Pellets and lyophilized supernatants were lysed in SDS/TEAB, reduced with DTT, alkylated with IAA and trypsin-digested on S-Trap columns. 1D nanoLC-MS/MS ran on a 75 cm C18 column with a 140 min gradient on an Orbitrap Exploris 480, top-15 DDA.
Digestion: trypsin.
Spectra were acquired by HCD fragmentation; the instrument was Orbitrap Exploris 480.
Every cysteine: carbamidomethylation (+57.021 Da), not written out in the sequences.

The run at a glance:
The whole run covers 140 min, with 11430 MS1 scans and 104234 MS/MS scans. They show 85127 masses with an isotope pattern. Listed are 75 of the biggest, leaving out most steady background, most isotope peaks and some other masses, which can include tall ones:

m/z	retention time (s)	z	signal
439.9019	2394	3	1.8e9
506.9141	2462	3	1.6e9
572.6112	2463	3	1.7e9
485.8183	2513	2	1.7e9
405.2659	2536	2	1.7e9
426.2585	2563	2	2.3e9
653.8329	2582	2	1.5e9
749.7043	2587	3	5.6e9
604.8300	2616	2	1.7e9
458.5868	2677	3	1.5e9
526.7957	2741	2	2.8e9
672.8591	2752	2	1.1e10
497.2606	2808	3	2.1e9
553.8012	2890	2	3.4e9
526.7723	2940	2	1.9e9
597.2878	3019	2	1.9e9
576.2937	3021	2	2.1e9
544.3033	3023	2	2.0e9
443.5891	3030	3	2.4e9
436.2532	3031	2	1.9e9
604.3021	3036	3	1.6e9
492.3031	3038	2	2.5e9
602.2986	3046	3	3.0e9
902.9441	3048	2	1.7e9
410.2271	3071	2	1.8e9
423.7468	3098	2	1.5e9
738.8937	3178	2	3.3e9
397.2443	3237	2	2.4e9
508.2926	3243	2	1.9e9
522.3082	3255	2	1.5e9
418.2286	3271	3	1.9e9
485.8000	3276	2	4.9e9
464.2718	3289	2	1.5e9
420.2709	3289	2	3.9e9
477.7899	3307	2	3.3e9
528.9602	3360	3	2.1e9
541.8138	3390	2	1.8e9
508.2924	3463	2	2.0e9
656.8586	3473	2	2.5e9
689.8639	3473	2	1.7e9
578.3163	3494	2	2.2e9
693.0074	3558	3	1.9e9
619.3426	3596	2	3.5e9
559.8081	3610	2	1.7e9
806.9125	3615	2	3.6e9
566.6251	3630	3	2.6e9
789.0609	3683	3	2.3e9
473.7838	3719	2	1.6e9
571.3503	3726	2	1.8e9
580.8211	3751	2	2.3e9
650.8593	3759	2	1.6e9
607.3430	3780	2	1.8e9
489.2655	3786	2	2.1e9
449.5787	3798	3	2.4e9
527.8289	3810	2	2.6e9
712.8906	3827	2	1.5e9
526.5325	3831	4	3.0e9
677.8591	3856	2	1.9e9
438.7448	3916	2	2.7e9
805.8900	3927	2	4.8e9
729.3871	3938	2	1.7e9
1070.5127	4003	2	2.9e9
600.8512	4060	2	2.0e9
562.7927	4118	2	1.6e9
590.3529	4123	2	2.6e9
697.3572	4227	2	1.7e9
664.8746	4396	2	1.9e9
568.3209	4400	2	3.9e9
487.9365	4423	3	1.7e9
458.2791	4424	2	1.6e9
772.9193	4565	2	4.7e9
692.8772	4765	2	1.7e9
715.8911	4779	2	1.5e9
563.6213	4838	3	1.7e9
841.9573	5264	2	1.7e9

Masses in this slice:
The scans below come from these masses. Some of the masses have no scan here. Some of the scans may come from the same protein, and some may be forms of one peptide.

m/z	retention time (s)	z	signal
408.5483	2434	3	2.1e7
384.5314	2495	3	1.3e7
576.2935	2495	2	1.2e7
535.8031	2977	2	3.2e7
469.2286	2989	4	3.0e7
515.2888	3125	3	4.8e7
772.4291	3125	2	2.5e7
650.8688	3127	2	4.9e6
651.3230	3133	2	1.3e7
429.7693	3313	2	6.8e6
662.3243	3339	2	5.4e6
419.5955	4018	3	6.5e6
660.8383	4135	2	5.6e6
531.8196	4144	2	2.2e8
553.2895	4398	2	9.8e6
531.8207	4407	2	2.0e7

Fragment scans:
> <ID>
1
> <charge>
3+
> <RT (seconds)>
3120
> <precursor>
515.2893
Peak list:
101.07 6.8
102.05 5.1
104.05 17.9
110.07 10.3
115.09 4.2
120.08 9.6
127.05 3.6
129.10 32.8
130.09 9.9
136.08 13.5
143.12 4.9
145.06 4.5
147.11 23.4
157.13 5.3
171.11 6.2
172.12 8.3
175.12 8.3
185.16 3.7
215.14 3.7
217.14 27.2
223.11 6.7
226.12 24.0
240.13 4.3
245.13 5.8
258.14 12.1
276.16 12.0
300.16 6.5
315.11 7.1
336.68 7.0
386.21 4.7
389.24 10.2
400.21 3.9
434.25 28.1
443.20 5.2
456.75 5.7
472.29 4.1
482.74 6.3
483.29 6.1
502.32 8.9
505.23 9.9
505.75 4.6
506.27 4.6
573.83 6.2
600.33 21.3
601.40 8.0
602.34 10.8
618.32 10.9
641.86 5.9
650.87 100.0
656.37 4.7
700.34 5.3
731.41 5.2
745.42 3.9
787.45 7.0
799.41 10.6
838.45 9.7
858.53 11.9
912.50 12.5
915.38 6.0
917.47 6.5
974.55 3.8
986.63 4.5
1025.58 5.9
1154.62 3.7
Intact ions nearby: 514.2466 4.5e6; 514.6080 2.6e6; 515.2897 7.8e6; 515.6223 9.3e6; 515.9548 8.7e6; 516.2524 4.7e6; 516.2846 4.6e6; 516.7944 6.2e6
Explained peaks: [(650.87, "y12(2+)"), (129.10, "y1-18"), (434.25, "y12(3+)"), (226.12, "b3-18"), (147.11, "y1"), (258.14, "y2-18"), (276.16, "y2"), (858.53, "y8"), (602.34, "y11(2+)"), (389.24, "y3"), (130.09, "y1-17"), (502.32, "y4"), (601.40, "y5"), (315.11, "int(PGC)"), (573.83, "y10(2+)"), (641.86, "y12-18(2+)"), (102.05, "imm(E)"), (986.63, "y9"), (145.06, "b2"), (127.05, "b2-18")]
Best match: GSVPGCKGSIVIIEK
Confidence: high
From: Large ribosomal subunit protein uL3 (rplC, A0A3E4L2I1, Bacteroides intestinalis)

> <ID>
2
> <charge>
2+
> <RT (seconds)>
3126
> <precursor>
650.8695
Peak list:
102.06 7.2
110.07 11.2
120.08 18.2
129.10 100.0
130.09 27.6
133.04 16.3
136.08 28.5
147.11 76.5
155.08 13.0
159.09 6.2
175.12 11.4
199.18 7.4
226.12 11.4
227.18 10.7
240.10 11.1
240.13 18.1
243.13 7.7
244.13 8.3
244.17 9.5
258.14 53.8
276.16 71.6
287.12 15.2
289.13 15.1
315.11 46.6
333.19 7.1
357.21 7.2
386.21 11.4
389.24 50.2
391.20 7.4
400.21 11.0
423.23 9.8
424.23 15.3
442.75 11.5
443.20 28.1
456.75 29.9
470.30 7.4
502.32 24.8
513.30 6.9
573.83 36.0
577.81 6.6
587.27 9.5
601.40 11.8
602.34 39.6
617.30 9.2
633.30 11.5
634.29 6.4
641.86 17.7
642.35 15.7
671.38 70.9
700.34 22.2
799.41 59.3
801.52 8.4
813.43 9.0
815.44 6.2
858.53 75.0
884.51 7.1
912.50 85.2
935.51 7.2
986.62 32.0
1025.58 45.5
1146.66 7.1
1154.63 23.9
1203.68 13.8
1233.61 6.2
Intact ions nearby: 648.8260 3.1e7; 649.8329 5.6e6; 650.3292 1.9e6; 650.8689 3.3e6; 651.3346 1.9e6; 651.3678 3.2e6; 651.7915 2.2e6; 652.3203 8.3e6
Against scan 1, the neutral mass is about 243.12 Da lighter. The two peak together, so the shorter may have broken off the longer in the ion source. The peaks in common include scan 1's y2, y3, y4, y5, y8, y9, y10(2+) and y11(2+).
Explained peaks: [(129.10, "y1-18"), (912.50, "b9"), (147.11, "y1"), (858.53, "y8"), (276.16, "y2"), (799.41, "b8"), (258.14, "y2-18"), (389.24, "y3"), (315.11, "b3"), (1025.58, "b10"), (602.34, "y11(2+)"), (573.83, "y10(2+)"), (986.62, "y9"), (456.75, "b9(2+)"), (443.20, "b4"), (130.09, "y1-17"), (502.32, "y4"), (1154.63, "b11"), (700.34, "b7"), (641.86, "p-18(2+)"), (133.04, "imm(C(cam))"), (642.35, "p-17(2+)"), (287.12, "a3"), (289.13, "int(CK)"), (1203.68, "y11"), (155.08, "b2"), (601.40, "y5"), (400.21, "b8(2+)"), (227.18, "int(II)"), (587.27, "b6"), (243.13, "int(IE)"), (199.18, "int(II-28)"), (357.21, "int(GSIV)"), (102.06, "imm(E)"), (1146.66, "y10"), (884.51, "a9"), (513.30, "b10(2+)"), (577.81, "b11(2+)")]
Best match: PGCKGSIVIIEK
Confidence: medium
Competing matches: PGCKGSIVLIEK, very low
I/L variants: identical fragment masses.
From: Large ribosomal subunit protein uL3 (rplC, A0A3E4L2I1, Bacteroides intestinalis)

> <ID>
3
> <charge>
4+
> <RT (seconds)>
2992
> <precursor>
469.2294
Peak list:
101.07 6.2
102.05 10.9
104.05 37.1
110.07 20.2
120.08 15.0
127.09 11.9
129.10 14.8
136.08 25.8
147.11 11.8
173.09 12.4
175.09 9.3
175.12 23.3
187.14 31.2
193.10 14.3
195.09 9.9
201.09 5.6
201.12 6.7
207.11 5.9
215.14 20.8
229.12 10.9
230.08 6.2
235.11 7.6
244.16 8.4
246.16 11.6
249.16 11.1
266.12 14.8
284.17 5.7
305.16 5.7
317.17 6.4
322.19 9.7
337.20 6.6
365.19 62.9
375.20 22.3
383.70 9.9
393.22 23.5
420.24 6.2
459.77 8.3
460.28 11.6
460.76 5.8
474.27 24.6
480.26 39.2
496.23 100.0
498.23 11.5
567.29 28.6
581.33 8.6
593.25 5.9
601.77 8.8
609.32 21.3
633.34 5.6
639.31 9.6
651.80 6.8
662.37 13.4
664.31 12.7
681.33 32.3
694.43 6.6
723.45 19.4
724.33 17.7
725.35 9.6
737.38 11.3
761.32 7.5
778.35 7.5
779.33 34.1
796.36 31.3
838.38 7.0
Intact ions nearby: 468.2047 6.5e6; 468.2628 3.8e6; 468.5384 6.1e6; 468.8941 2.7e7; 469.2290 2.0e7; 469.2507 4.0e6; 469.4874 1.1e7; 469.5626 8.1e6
Explained peaks: no ion series assigned
Best match: unassigned
Some peaks fit a peptide that may have been co-isolated: HGAVMIDNSSAFR (3+), giving y1 175.12, b2 195.09, b3 266.12, y2 322.19, b4 365.19, y3 393.22, y4 480.26, b5 496.23, y5 567.29, b6 609.32, y6 681.33, y7 796.36

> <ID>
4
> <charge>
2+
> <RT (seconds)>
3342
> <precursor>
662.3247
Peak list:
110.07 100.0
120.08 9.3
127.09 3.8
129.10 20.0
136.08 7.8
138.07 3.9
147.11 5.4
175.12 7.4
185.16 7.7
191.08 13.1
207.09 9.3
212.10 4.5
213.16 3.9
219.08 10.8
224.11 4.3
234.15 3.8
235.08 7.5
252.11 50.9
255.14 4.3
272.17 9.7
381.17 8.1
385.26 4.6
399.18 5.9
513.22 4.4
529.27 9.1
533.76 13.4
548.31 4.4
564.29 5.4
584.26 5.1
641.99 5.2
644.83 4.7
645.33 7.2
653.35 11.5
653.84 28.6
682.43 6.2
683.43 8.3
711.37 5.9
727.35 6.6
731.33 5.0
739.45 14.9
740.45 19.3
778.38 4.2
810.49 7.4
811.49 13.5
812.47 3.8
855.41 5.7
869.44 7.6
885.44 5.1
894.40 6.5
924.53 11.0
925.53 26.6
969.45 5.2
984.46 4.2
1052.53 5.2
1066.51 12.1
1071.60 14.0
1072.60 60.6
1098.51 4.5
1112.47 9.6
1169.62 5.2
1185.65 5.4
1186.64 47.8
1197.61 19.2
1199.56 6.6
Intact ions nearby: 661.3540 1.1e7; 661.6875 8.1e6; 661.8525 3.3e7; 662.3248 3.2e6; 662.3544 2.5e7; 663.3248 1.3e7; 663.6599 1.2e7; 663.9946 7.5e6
Explained peaks: [(533.76, "y8(2+)"), (1066.51, "y8"), (120.08, "imm(F)"), (136.08, "imm(Y)"), (175.12, "y1"), (727.35, "y5"), (855.41, "y6"), (564.29, "y4"), (969.45, "y7")]
Best match: SGLPNQYFQNR
Confidence: fairly high
From: Vancomycin high temperature exclusion protein (BILFYP9_02271, A0A6N2UVK0, Bacteroides intestinalis)
Looks chimeric with: HNFNAGPSILPR (2+), giving b2 252.11, y2 272.17, y3 385.26, b3 399.18, b4 513.22, b5 584.26, y6 682.43, y7 739.45, y8 810.49, y9 924.53, y10 1071.60

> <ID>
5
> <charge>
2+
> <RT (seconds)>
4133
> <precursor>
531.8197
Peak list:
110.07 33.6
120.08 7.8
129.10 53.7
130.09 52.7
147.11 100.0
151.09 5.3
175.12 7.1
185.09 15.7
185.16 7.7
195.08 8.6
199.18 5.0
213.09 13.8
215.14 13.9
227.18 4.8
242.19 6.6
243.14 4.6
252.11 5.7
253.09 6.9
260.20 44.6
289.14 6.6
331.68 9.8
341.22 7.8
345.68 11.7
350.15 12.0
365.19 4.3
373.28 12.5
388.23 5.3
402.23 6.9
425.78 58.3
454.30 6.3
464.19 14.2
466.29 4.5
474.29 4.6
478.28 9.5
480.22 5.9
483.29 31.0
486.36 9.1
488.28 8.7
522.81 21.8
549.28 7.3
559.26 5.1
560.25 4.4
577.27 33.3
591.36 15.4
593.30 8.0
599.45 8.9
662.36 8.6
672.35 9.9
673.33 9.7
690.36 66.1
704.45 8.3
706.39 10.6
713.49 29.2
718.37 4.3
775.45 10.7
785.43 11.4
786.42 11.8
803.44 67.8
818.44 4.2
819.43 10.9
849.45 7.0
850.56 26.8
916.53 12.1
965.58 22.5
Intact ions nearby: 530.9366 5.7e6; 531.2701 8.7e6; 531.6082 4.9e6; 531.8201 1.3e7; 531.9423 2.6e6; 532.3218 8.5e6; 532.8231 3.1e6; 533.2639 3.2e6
Explained peaks: [(147.11, "y1"), (803.44, "b7"), (690.36, "b6"), (425.78, "y7(2+)"), (129.10, "y1-18"), (130.09, "y1-17"), (260.20, "y2"), (110.07, "imm(H)"), (577.27, "b5"), (483.29, "y8(2+)"), (713.49, "y6"), (965.58, "y8"), (522.81, "p-18(2+)"), (185.09, "a2"), (464.19, "b4"), (213.09, "b2"), (373.28, "y3"), (916.53, "b8"), (350.15, "b3"), (786.42, "b7-17"), (345.68, "b6(2+)"), (785.43, "b7-18"), (775.45, "a7"), (672.35, "b6-18"), (673.33, "b6-17"), (478.28, "int(HNLL)"), (486.36, "y4"), (599.45, "y5"), (662.36, "a6"), (195.08, "b2-18"), (341.22, "int(NLL)"), (549.28, "a5"), (402.23, "b7(2+)"), (253.09, "int(DH)"), (289.14, "b5(2+)"), (242.19, "y2-18"), (454.30, "int(NLLL)"), (480.22, "int(DHNL)"), (252.11, "int(HN)"), (559.26, "b5-18"), (199.18, "int(LL-28)"), (227.18, "int(LL)"), (474.29, "y8-18(2+)"), (560.25, "b5-17"), (365.19, "int(HNL)")]
Best match: PDHNLLLIK
Confidence: high
From: Large ribosomal subunit protein uL3 (rplC, A0A3E4L2I1, Bacteroides intestinalis)

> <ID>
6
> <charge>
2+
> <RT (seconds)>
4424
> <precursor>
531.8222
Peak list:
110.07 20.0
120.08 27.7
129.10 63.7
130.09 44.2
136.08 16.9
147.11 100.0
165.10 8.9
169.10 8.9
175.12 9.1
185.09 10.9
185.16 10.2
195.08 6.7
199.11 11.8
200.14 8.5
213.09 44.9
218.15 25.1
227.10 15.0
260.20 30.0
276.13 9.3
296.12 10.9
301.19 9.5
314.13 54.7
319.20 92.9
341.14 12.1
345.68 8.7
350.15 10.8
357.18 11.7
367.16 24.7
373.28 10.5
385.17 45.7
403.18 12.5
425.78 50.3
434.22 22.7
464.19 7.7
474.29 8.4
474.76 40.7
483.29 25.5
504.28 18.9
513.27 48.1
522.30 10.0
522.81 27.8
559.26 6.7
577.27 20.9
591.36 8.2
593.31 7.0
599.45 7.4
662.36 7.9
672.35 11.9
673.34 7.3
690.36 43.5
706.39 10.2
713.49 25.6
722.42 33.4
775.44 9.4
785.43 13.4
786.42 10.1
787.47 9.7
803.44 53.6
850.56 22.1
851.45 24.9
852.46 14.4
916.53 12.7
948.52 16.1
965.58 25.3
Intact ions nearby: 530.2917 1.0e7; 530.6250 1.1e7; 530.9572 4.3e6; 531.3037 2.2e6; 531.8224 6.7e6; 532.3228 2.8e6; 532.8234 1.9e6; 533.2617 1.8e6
Same precursor as scan 5, but 5 min later. Recurring here: that scan's y1, y2, y3, y5, y6, y7(2+), y8 and y8(2+).
Explained peaks: [(147.11, "y1"), (129.10, "y1-18"), (803.44, "b7"), (425.78, "y7(2+)"), (213.09, "b2"), (130.09, "y1-17"), (690.36, "b6"), (260.20, "y2"), (522.81, "p-18(2+)"), (713.49, "y6"), (483.29, "y8(2+)"), (965.58, "y8"), (850.56, "y7"), (577.27, "b5"), (110.07, "imm(H)"), (785.43, "b7-18"), (916.53, "b8"), (672.35, "b6-18"), (185.09, "a2"), (350.15, "b3"), (373.28, "y3"), (786.42, "b7-17"), (775.44, "a7"), (345.68, "b6(2+)"), (474.29, "y8-18(2+)"), (662.36, "a6"), (464.19, "b4"), (599.45, "y5"), (673.34, "b6-17"), (559.26, "b5-18"), (195.08, "b2-18")]
Best match: PDHNLLLIK
Confidence: high
From: Large ribosomal subunit protein uL3 (rplC, A0A3E4L2I1, Bacteroides intestinalis)

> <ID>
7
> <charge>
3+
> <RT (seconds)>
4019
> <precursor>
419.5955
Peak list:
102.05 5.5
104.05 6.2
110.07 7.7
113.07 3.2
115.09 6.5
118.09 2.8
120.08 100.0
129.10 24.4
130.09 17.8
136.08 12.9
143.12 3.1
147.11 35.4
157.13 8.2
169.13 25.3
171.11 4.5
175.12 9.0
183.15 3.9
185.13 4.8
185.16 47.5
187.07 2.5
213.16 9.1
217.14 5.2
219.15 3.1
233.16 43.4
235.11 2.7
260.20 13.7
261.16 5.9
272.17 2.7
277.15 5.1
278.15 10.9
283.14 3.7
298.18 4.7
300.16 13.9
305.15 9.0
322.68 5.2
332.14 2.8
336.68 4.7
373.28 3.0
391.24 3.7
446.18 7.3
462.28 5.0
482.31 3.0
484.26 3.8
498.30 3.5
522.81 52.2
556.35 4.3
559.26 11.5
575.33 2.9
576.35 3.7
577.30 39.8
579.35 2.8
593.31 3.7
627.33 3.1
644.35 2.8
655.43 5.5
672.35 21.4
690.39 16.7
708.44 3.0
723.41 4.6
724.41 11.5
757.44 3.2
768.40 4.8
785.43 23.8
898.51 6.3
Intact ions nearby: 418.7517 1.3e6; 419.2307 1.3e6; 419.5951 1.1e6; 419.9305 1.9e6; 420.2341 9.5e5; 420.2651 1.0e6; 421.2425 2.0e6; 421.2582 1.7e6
Against scan 6, this peptide measures about 194.13 Da heavier. The peaks in common include scan 6's y1, y2 and y3.
Explained peaks: [(522.81, "y9(2+)"), (185.16, "a2"), (147.11, "y1"), (129.10, "y1-18"), (672.35, "int(PD(-18.01)HNLL)"), (130.09, "y1-17"), (260.20, "y2"), (559.26, "int(PD(-18.01)HNL)"), (213.16, "b2"), (110.07, "imm(H)"), (446.18, "int(PD(-18.01)HN)"), (373.28, "y3"), (332.14, "int(PD(-18.01)H)")]
Best match: VLPD(-18.01)HNLLLIK
Confidence: medium
From: Large ribosomal subunit protein uL3 (rplC, A0A3E4L2I1, Bacteroides intestinalis), if the peptide is right

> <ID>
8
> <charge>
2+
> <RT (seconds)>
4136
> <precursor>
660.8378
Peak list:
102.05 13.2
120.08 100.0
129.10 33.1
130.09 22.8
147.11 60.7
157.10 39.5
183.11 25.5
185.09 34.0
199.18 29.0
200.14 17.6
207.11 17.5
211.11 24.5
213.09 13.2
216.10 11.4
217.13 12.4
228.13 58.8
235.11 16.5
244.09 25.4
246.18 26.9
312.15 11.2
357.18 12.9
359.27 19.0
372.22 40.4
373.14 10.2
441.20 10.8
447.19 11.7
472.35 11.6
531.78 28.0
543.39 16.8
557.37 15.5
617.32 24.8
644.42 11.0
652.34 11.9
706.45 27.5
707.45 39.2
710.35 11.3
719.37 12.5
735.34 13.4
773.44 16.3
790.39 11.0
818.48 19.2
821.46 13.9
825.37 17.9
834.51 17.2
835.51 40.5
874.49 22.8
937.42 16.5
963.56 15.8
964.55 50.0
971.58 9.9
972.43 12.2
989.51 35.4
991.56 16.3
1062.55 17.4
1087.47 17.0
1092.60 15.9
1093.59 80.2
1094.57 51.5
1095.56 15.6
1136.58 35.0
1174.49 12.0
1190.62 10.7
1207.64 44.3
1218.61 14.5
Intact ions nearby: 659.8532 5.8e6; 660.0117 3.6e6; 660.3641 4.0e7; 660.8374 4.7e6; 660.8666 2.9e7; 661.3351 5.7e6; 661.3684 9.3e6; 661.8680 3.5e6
Explained peaks: [(120.08, "imm(F)"), (147.11, "y1"), (157.10, "a2"), (989.51, "y9"), (1136.58, "y10"), (185.09, "b2"), (129.10, "y1-18"), (617.32, "y11(2+)"), (874.49, "y8"), (130.09, "y1-17"), (773.44, "y7"), (557.37, "y5"), (102.05, "imm(E)"), (447.19, "b4")]
Best match: SPFDTESPVTLK
Confidence: high
From: Glycosyltransferase family 8 protein (DWZ95_00230, A0A415NFK6, Bacteroides intestinalis)
Looks chimeric with: INEEQYALLVK (2+), giving b2 228.13, y2 246.18, b3 357.18, y3 359.27, y4 472.35, y5 543.39, y6 706.45, y7 834.51, y8 963.56, y9 1092.60

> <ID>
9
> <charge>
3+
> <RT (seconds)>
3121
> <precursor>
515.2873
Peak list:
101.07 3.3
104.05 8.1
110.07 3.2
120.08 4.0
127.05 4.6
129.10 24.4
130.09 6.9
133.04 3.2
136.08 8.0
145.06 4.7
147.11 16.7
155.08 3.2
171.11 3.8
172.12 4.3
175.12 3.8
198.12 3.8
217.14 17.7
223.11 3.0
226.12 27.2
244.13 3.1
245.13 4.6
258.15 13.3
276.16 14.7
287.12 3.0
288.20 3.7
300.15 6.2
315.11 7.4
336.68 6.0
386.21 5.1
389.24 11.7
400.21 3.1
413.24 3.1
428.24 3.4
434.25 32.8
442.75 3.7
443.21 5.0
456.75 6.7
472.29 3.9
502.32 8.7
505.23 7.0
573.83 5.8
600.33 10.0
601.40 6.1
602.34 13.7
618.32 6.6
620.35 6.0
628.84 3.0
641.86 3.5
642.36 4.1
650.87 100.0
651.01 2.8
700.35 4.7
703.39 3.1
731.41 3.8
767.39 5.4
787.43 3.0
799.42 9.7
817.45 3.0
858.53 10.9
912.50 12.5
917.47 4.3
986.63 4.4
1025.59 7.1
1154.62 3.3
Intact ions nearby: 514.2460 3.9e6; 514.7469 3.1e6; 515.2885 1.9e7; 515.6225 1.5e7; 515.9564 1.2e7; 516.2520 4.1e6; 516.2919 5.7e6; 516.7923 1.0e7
Same precursor as scan 1 and at about the same time. Shared peaks include scan 1's y3, y4, y8, y9, y10(2+), y11(2+), y12(2+) and y12(3+).
Explained peaks: [(650.87, "y12(2+)"), (434.25, "y12(3+)"), (226.12, "b3-18"), (129.10, "y1-18"), (147.11, "y1"), (276.16, "y2"), (602.34, "y11(2+)"), (258.15, "y2-18"), (389.24, "y3"), (858.53, "y8"), (502.32, "y4"), (315.11, "int(PGC)"), (130.09, "y1-17"), (573.83, "y10(2+)"), (443.21, "int(PGCK)"), (145.06, "b2"), (127.05, "b2-18"), (986.63, "y9"), (642.36, "y12-17(2+)"), (641.86, "y12-18(2+)"), (133.04, "imm(C(cam))"), (155.08, "int(PG)"), (244.13, "b3")]
Best match: GSVPGCKGSIVIIEK
Confidence: high
From: Large ribosomal subunit protein uL3 (rplC, A0A3E4L2I1, Bacteroides intestinalis)

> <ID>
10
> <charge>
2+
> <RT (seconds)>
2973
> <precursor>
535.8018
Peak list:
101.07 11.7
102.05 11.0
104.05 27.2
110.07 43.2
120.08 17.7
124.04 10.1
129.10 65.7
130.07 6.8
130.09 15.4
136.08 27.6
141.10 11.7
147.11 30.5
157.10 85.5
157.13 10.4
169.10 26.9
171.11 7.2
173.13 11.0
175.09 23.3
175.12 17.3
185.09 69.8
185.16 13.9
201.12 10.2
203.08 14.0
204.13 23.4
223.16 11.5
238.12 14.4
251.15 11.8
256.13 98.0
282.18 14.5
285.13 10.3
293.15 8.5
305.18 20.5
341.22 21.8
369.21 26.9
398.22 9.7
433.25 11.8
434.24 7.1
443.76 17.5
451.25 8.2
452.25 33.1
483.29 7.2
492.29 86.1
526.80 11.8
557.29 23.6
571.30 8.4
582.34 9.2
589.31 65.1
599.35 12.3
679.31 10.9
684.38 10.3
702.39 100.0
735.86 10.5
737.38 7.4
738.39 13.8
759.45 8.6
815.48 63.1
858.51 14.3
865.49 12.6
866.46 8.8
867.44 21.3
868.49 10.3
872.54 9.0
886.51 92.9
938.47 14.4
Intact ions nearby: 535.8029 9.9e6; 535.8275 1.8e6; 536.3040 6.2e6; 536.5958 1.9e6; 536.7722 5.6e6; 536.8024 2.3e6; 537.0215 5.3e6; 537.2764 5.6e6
Explained peaks: [(702.39, "y6"), (256.13, "b3"), (886.51, "y8"), (492.29, "y9(2+)"), (157.10, "a2"), (185.09, "b2"), (129.10, "y1-18"), (589.31, "y5"), (815.48, "y7"), (110.07, "imm(H)"), (452.25, "y4"), (147.11, "y1"), (369.21, "b4"), (169.10, "int(PA)"), (204.13, "y2"), (341.22, "a4"), (305.18, "y3"), (120.08, "imm(F)"), (443.76, "y8(2+)"), (130.09, "y1-17"), (282.18, "int(PAI)"), (238.12, "b3-18"), (251.15, "int(IH)"), (526.80, "p-18(2+)"), (141.10, "int(PA-28)"), (223.16, "int(IH-28)"), (684.38, "y6-18"), (285.13, "int(HF)"), (398.22, "int(IHF)"), (571.30, "y5-18"), (483.29, "y9-18(2+)"), (434.24, "b8(2+)")]
Best match: SPAIIHFTGK
Confidence: high
From: Glycosyltransferase family 8 protein (DWZ95_00230, A0A415NFK6, Bacteroides intestinalis)

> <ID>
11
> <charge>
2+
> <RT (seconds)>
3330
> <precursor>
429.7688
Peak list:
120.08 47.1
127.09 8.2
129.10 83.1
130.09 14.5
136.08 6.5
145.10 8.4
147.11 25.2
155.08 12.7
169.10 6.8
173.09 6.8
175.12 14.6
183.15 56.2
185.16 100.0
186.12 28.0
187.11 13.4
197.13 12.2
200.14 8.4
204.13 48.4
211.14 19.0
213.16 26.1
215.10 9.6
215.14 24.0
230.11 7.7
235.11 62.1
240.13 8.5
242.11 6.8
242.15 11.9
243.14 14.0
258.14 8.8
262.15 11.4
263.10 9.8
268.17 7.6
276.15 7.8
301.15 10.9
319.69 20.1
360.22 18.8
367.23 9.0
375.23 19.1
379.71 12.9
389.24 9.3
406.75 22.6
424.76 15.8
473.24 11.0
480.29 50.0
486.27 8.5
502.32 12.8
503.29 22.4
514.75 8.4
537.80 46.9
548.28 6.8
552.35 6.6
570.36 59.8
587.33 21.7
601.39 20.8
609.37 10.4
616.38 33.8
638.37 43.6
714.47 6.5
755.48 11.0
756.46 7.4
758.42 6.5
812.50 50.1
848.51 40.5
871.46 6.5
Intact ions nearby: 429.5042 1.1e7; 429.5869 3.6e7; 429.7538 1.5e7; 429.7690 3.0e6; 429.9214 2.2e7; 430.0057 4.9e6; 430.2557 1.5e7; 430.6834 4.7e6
Compared with scan 9, the neutral mass is about 685.32 Da lighter. Recurring here: scan 9's y1, y2, y3 and y4.
Explained peaks: [(129.10, "y1-18"), (147.11, "y1"), (601.39, "y5"), (130.09, "y1-17"), (502.32, "y4"), (389.24, "y3"), (258.14, "b3"), (240.13, "b3-18"), (276.15, "y2"), (714.47, "y6")]
Best match: GSIVIIEK
Confidence: medium
Competing matches: GSIVLIEK, very low
I/L variants: identical fragment masses.
From: Large ribosomal subunit protein uL3 (rplC, A0A3E4L2I1, Bacteroides intestinalis)
Looks chimeric with: ATGAIVSGPIPLPTHKR (4+), giving b2 173.09, y1 175.12, b3 230.11, b4 301.15, y5 638.37, y7 848.51

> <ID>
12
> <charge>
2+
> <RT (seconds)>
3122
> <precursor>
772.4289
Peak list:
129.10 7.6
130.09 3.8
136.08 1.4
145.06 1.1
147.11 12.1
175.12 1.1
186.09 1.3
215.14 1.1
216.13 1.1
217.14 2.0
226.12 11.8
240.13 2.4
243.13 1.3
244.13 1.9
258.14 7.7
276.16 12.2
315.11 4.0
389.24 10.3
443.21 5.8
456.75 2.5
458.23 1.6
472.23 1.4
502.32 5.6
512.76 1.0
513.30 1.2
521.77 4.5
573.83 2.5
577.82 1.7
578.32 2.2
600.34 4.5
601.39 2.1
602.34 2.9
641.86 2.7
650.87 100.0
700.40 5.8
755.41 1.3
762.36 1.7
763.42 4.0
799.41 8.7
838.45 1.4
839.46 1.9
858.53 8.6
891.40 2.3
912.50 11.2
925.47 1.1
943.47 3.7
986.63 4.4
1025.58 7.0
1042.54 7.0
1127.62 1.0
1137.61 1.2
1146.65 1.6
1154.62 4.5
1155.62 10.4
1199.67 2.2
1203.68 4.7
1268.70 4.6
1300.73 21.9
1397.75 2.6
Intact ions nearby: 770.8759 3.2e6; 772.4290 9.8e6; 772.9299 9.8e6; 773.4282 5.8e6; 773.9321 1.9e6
Same neutral mass as scan 1, at another charge and at about the same time. Recurring here: scan 1's y3, y4, y5, y8, y9, y10(2+), y11(2+) and y12(2+).
Explained peaks: [(650.87, "y12(2+)"), (1300.73, "y12"), (276.16, "y2"), (147.11, "y1"), (226.12, "b3-18"), (1155.62, "b12"), (389.24, "y3"), (858.53, "y8"), (258.14, "y2-18"), (129.10, "y1-18"), (1042.54, "b11"), (443.21, "int(PGCK)"), (700.40, "y13(2+)"), (502.32, "y4"), (1203.68, "y11"), (1268.70, "b13"), (521.77, "b11(2+)"), (986.63, "y9"), (763.42, "p-18(2+)"), (315.11, "int(PGC)"), (130.09, "y1-17"), (943.47, "b10"), (602.34, "y11(2+)"), (641.86, "y12-18(2+)"), (1397.75, "b14"), (573.83, "y10(2+)"), (578.32, "b12(2+)"), (601.39, "y5"), (244.13, "b3"), (1146.65, "y10"), (243.13, "int(IE)"), (1137.61, "b12-18"), (145.06, "b2"), (216.13, "a3"), (215.14, "int(IE-28)"), (512.76, "b11-18(2+)"), (1127.62, "a12")]
Best match: GSVPGCKGSIVIIEK
Confidence: high
From: Large ribosomal subunit protein uL3 (rplC, A0A3E4L2I1, Bacteroides intestinalis)

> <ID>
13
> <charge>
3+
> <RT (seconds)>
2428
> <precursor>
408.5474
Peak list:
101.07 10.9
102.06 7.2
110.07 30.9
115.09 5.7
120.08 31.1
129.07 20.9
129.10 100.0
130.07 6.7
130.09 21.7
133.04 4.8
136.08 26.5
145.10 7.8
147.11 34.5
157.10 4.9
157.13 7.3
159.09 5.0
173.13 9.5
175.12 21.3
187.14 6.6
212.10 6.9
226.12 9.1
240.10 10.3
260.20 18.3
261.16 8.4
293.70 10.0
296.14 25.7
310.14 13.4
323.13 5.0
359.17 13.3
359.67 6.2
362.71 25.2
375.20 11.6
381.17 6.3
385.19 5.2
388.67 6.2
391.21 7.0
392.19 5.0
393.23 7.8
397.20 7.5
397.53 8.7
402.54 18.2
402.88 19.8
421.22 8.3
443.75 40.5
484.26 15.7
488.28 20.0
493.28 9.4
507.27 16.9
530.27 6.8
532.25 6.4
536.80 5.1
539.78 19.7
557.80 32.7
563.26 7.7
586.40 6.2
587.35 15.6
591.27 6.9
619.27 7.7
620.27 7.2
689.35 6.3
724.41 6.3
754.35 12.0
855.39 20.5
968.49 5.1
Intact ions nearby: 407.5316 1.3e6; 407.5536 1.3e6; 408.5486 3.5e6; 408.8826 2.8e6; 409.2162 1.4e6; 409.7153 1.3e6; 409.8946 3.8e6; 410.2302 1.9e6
Explained peaks: [(129.10, "y1-18"), (147.11, "y1"), (110.07, "imm(H)"), (362.71, "y6(2+)"), (130.09, "y1-17"), (488.28, "y4"), (402.88, "p-18(3+) 13C"), (539.78, "y9-17(2+)"), (402.54, "p-18(3+)"), (484.26, "y8(2+)"), (587.35, "y5"), (310.14, "b5-18(2+)"), (375.20, "y3"), (101.07, "a1"), (240.10, "b2-17"), (261.16, "y2"), (619.27, "b5-18"), (530.27, "b9-18(2+)"), (381.17, "int(GWH)"), (724.41, "y6"), (359.67, "b6-18(2+)"), (159.09, "imm(W)")]
Best match: QQGWHVINNK
Confidence: high
From: Glycosyltransferase family 8 protein (DWZ95_00230, A0A415NFK6, Bacteroides intestinalis)

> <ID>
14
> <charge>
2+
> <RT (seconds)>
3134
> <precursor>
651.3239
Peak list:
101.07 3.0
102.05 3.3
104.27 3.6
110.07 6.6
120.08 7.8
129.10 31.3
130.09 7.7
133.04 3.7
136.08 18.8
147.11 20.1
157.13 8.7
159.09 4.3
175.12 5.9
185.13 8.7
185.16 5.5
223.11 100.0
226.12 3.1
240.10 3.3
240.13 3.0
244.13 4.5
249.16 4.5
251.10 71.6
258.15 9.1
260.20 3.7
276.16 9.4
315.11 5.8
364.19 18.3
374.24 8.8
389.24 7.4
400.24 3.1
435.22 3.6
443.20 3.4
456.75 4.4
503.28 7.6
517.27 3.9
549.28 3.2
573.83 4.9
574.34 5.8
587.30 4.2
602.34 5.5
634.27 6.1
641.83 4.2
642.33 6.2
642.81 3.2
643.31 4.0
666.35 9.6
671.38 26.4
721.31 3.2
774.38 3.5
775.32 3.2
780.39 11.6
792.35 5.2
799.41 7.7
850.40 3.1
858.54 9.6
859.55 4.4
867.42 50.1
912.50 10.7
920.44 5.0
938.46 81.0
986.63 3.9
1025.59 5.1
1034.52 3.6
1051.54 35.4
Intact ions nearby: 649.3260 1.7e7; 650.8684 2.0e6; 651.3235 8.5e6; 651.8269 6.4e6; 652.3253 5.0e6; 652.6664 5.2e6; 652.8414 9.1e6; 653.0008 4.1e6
Explained peaks: [(223.11, "a2"), (938.46, "y8"), (251.10, "b2"), (867.42, "y7"), (1051.54, "y9"), (129.10, "y1-18"), (147.11, "y1"), (136.08, "imm(Y)"), (364.19, "b3"), (780.39, "y6"), (666.35, "y5"), (374.24, "y3"), (185.13, "int(IA)"), (157.13, "int(IA-28)"), (130.09, "y1-17"), (503.28, "y4"), (643.31, "p-17(2+) 13C"), (517.27, "y9-18(2+)"), (260.20, "y2"), (1034.52, "y9-17"), (435.22, "b4"), (102.05, "imm(E)"), (642.81, "p-17(2+)"), (850.40, "y7-17")]
Best match: SYIASNYENIK
Confidence: high
From: Glycosyltransferase family 8 protein (DWZ95_00230, A0A415NFK6, Bacteroides intestinalis)

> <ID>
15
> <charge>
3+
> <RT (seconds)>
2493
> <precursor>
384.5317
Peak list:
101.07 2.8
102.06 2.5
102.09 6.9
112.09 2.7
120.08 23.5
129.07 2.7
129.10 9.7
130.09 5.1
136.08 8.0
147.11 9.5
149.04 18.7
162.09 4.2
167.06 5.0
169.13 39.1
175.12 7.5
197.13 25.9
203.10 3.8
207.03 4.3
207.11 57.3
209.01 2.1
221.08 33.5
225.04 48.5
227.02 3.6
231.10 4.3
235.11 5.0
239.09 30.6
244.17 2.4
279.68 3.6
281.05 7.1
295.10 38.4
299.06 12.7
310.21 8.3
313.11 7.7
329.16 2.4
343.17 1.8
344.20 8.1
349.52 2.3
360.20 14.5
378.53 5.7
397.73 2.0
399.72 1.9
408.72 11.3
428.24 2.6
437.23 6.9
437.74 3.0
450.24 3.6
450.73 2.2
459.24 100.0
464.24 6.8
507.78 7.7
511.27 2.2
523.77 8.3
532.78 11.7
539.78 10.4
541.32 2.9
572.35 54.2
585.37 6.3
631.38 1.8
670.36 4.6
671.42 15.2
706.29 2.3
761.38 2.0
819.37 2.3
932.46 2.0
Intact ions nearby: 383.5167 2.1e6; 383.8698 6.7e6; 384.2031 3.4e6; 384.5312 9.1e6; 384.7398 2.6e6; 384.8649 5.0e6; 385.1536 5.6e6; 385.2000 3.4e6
Explained peaks: [(459.24, "y7(2+)"), (207.11, "a2"), (120.08, "imm(F)"), (532.78, "y8(2+)"), (408.72, "y6(2+)"), (523.77, "y8-18(2+)"), (344.20, "y5(2+)"), (175.12, "y1"), (378.53, "p-18(3+)"), (235.11, "b2"), (670.36, "y5-17"), (450.24, "y7-18(2+)"), (279.68, "y4(2+)"), (541.32, "y4-17"), (112.09, "imm(R-17)"), (428.24, "y3-17"), (102.06, "imm(E)"), (450.73, "y7-17(2+)"), (399.72, "y6-18(2+)")]
Best match: SFTEELNRR
Confidence: high
From: LacI family DNA-binding transcriptional regulator (DWZ32_01390, A0AB37MHB5, Bacteroides intestinalis)

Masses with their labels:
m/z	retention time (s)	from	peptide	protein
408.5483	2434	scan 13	QQGWHVINNK	Glycosyltransferase family 8 protein (A0A415NFK6)
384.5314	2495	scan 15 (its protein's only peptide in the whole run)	SFTEELNRR	LacI family DNA-binding transcriptional regulator (A0AB37MHB5) (rests on one peptide)
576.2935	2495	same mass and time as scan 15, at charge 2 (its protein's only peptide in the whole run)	SFTEELNRR	LacI family DNA-binding transcriptional regulator (A0AB37MHB5) (rests on one peptide)
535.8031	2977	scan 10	SPAIIHFTGK	Glycosyltransferase family 8 protein (A0A415NFK6)
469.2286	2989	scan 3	unlabelled	-
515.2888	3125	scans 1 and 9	GSVPGCKGSIVIIEK	rplC
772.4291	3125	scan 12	GSVPGCKGSIVIIEK	rplC
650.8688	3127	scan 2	PGCKGSIVIIEK (I or L uncertain)	rplC
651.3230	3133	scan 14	SYIASNYENIK	Glycosyltransferase family 8 protein (A0A415NFK6)
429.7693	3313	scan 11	GSIVIIEK (I or L uncertain)	rplC
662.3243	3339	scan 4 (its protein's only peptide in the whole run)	SGLPNQYFQNR	Vancomycin high temperature exclusion protein (A0A6N2UVK0) (rests on one peptide)
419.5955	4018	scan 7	VLPD(-18.01)HNLLLIK (uncertain)	rplC, if the peptide is right
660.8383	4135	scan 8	SPFDTESPVTLK	Glycosyltransferase family 8 protein (A0A415NFK6)
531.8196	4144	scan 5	PDHNLLLIK	rplC
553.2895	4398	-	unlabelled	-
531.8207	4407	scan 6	PDHNLLLIK	rplC

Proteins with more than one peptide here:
- Scans 1, 2, 5, 6, 9, 11 and 12: 4 peptides of Large ribosomal subunit protein uL3 (rplC, A0A3E4L2I1, Bacteroides intestinalis). These scans cover residues 182-205 of its 205 residues. Scan 7 may belong here too.
- Scans 8, 10, 13 and 14: 4 peptides of Glycosyltransferase family 8 protein (DWZ95_00230, A0A415NFK6, Bacteroides intestinalis). These scans cover residues 136-147, 178-188, 237-246 and 268-277 of its 301 residues.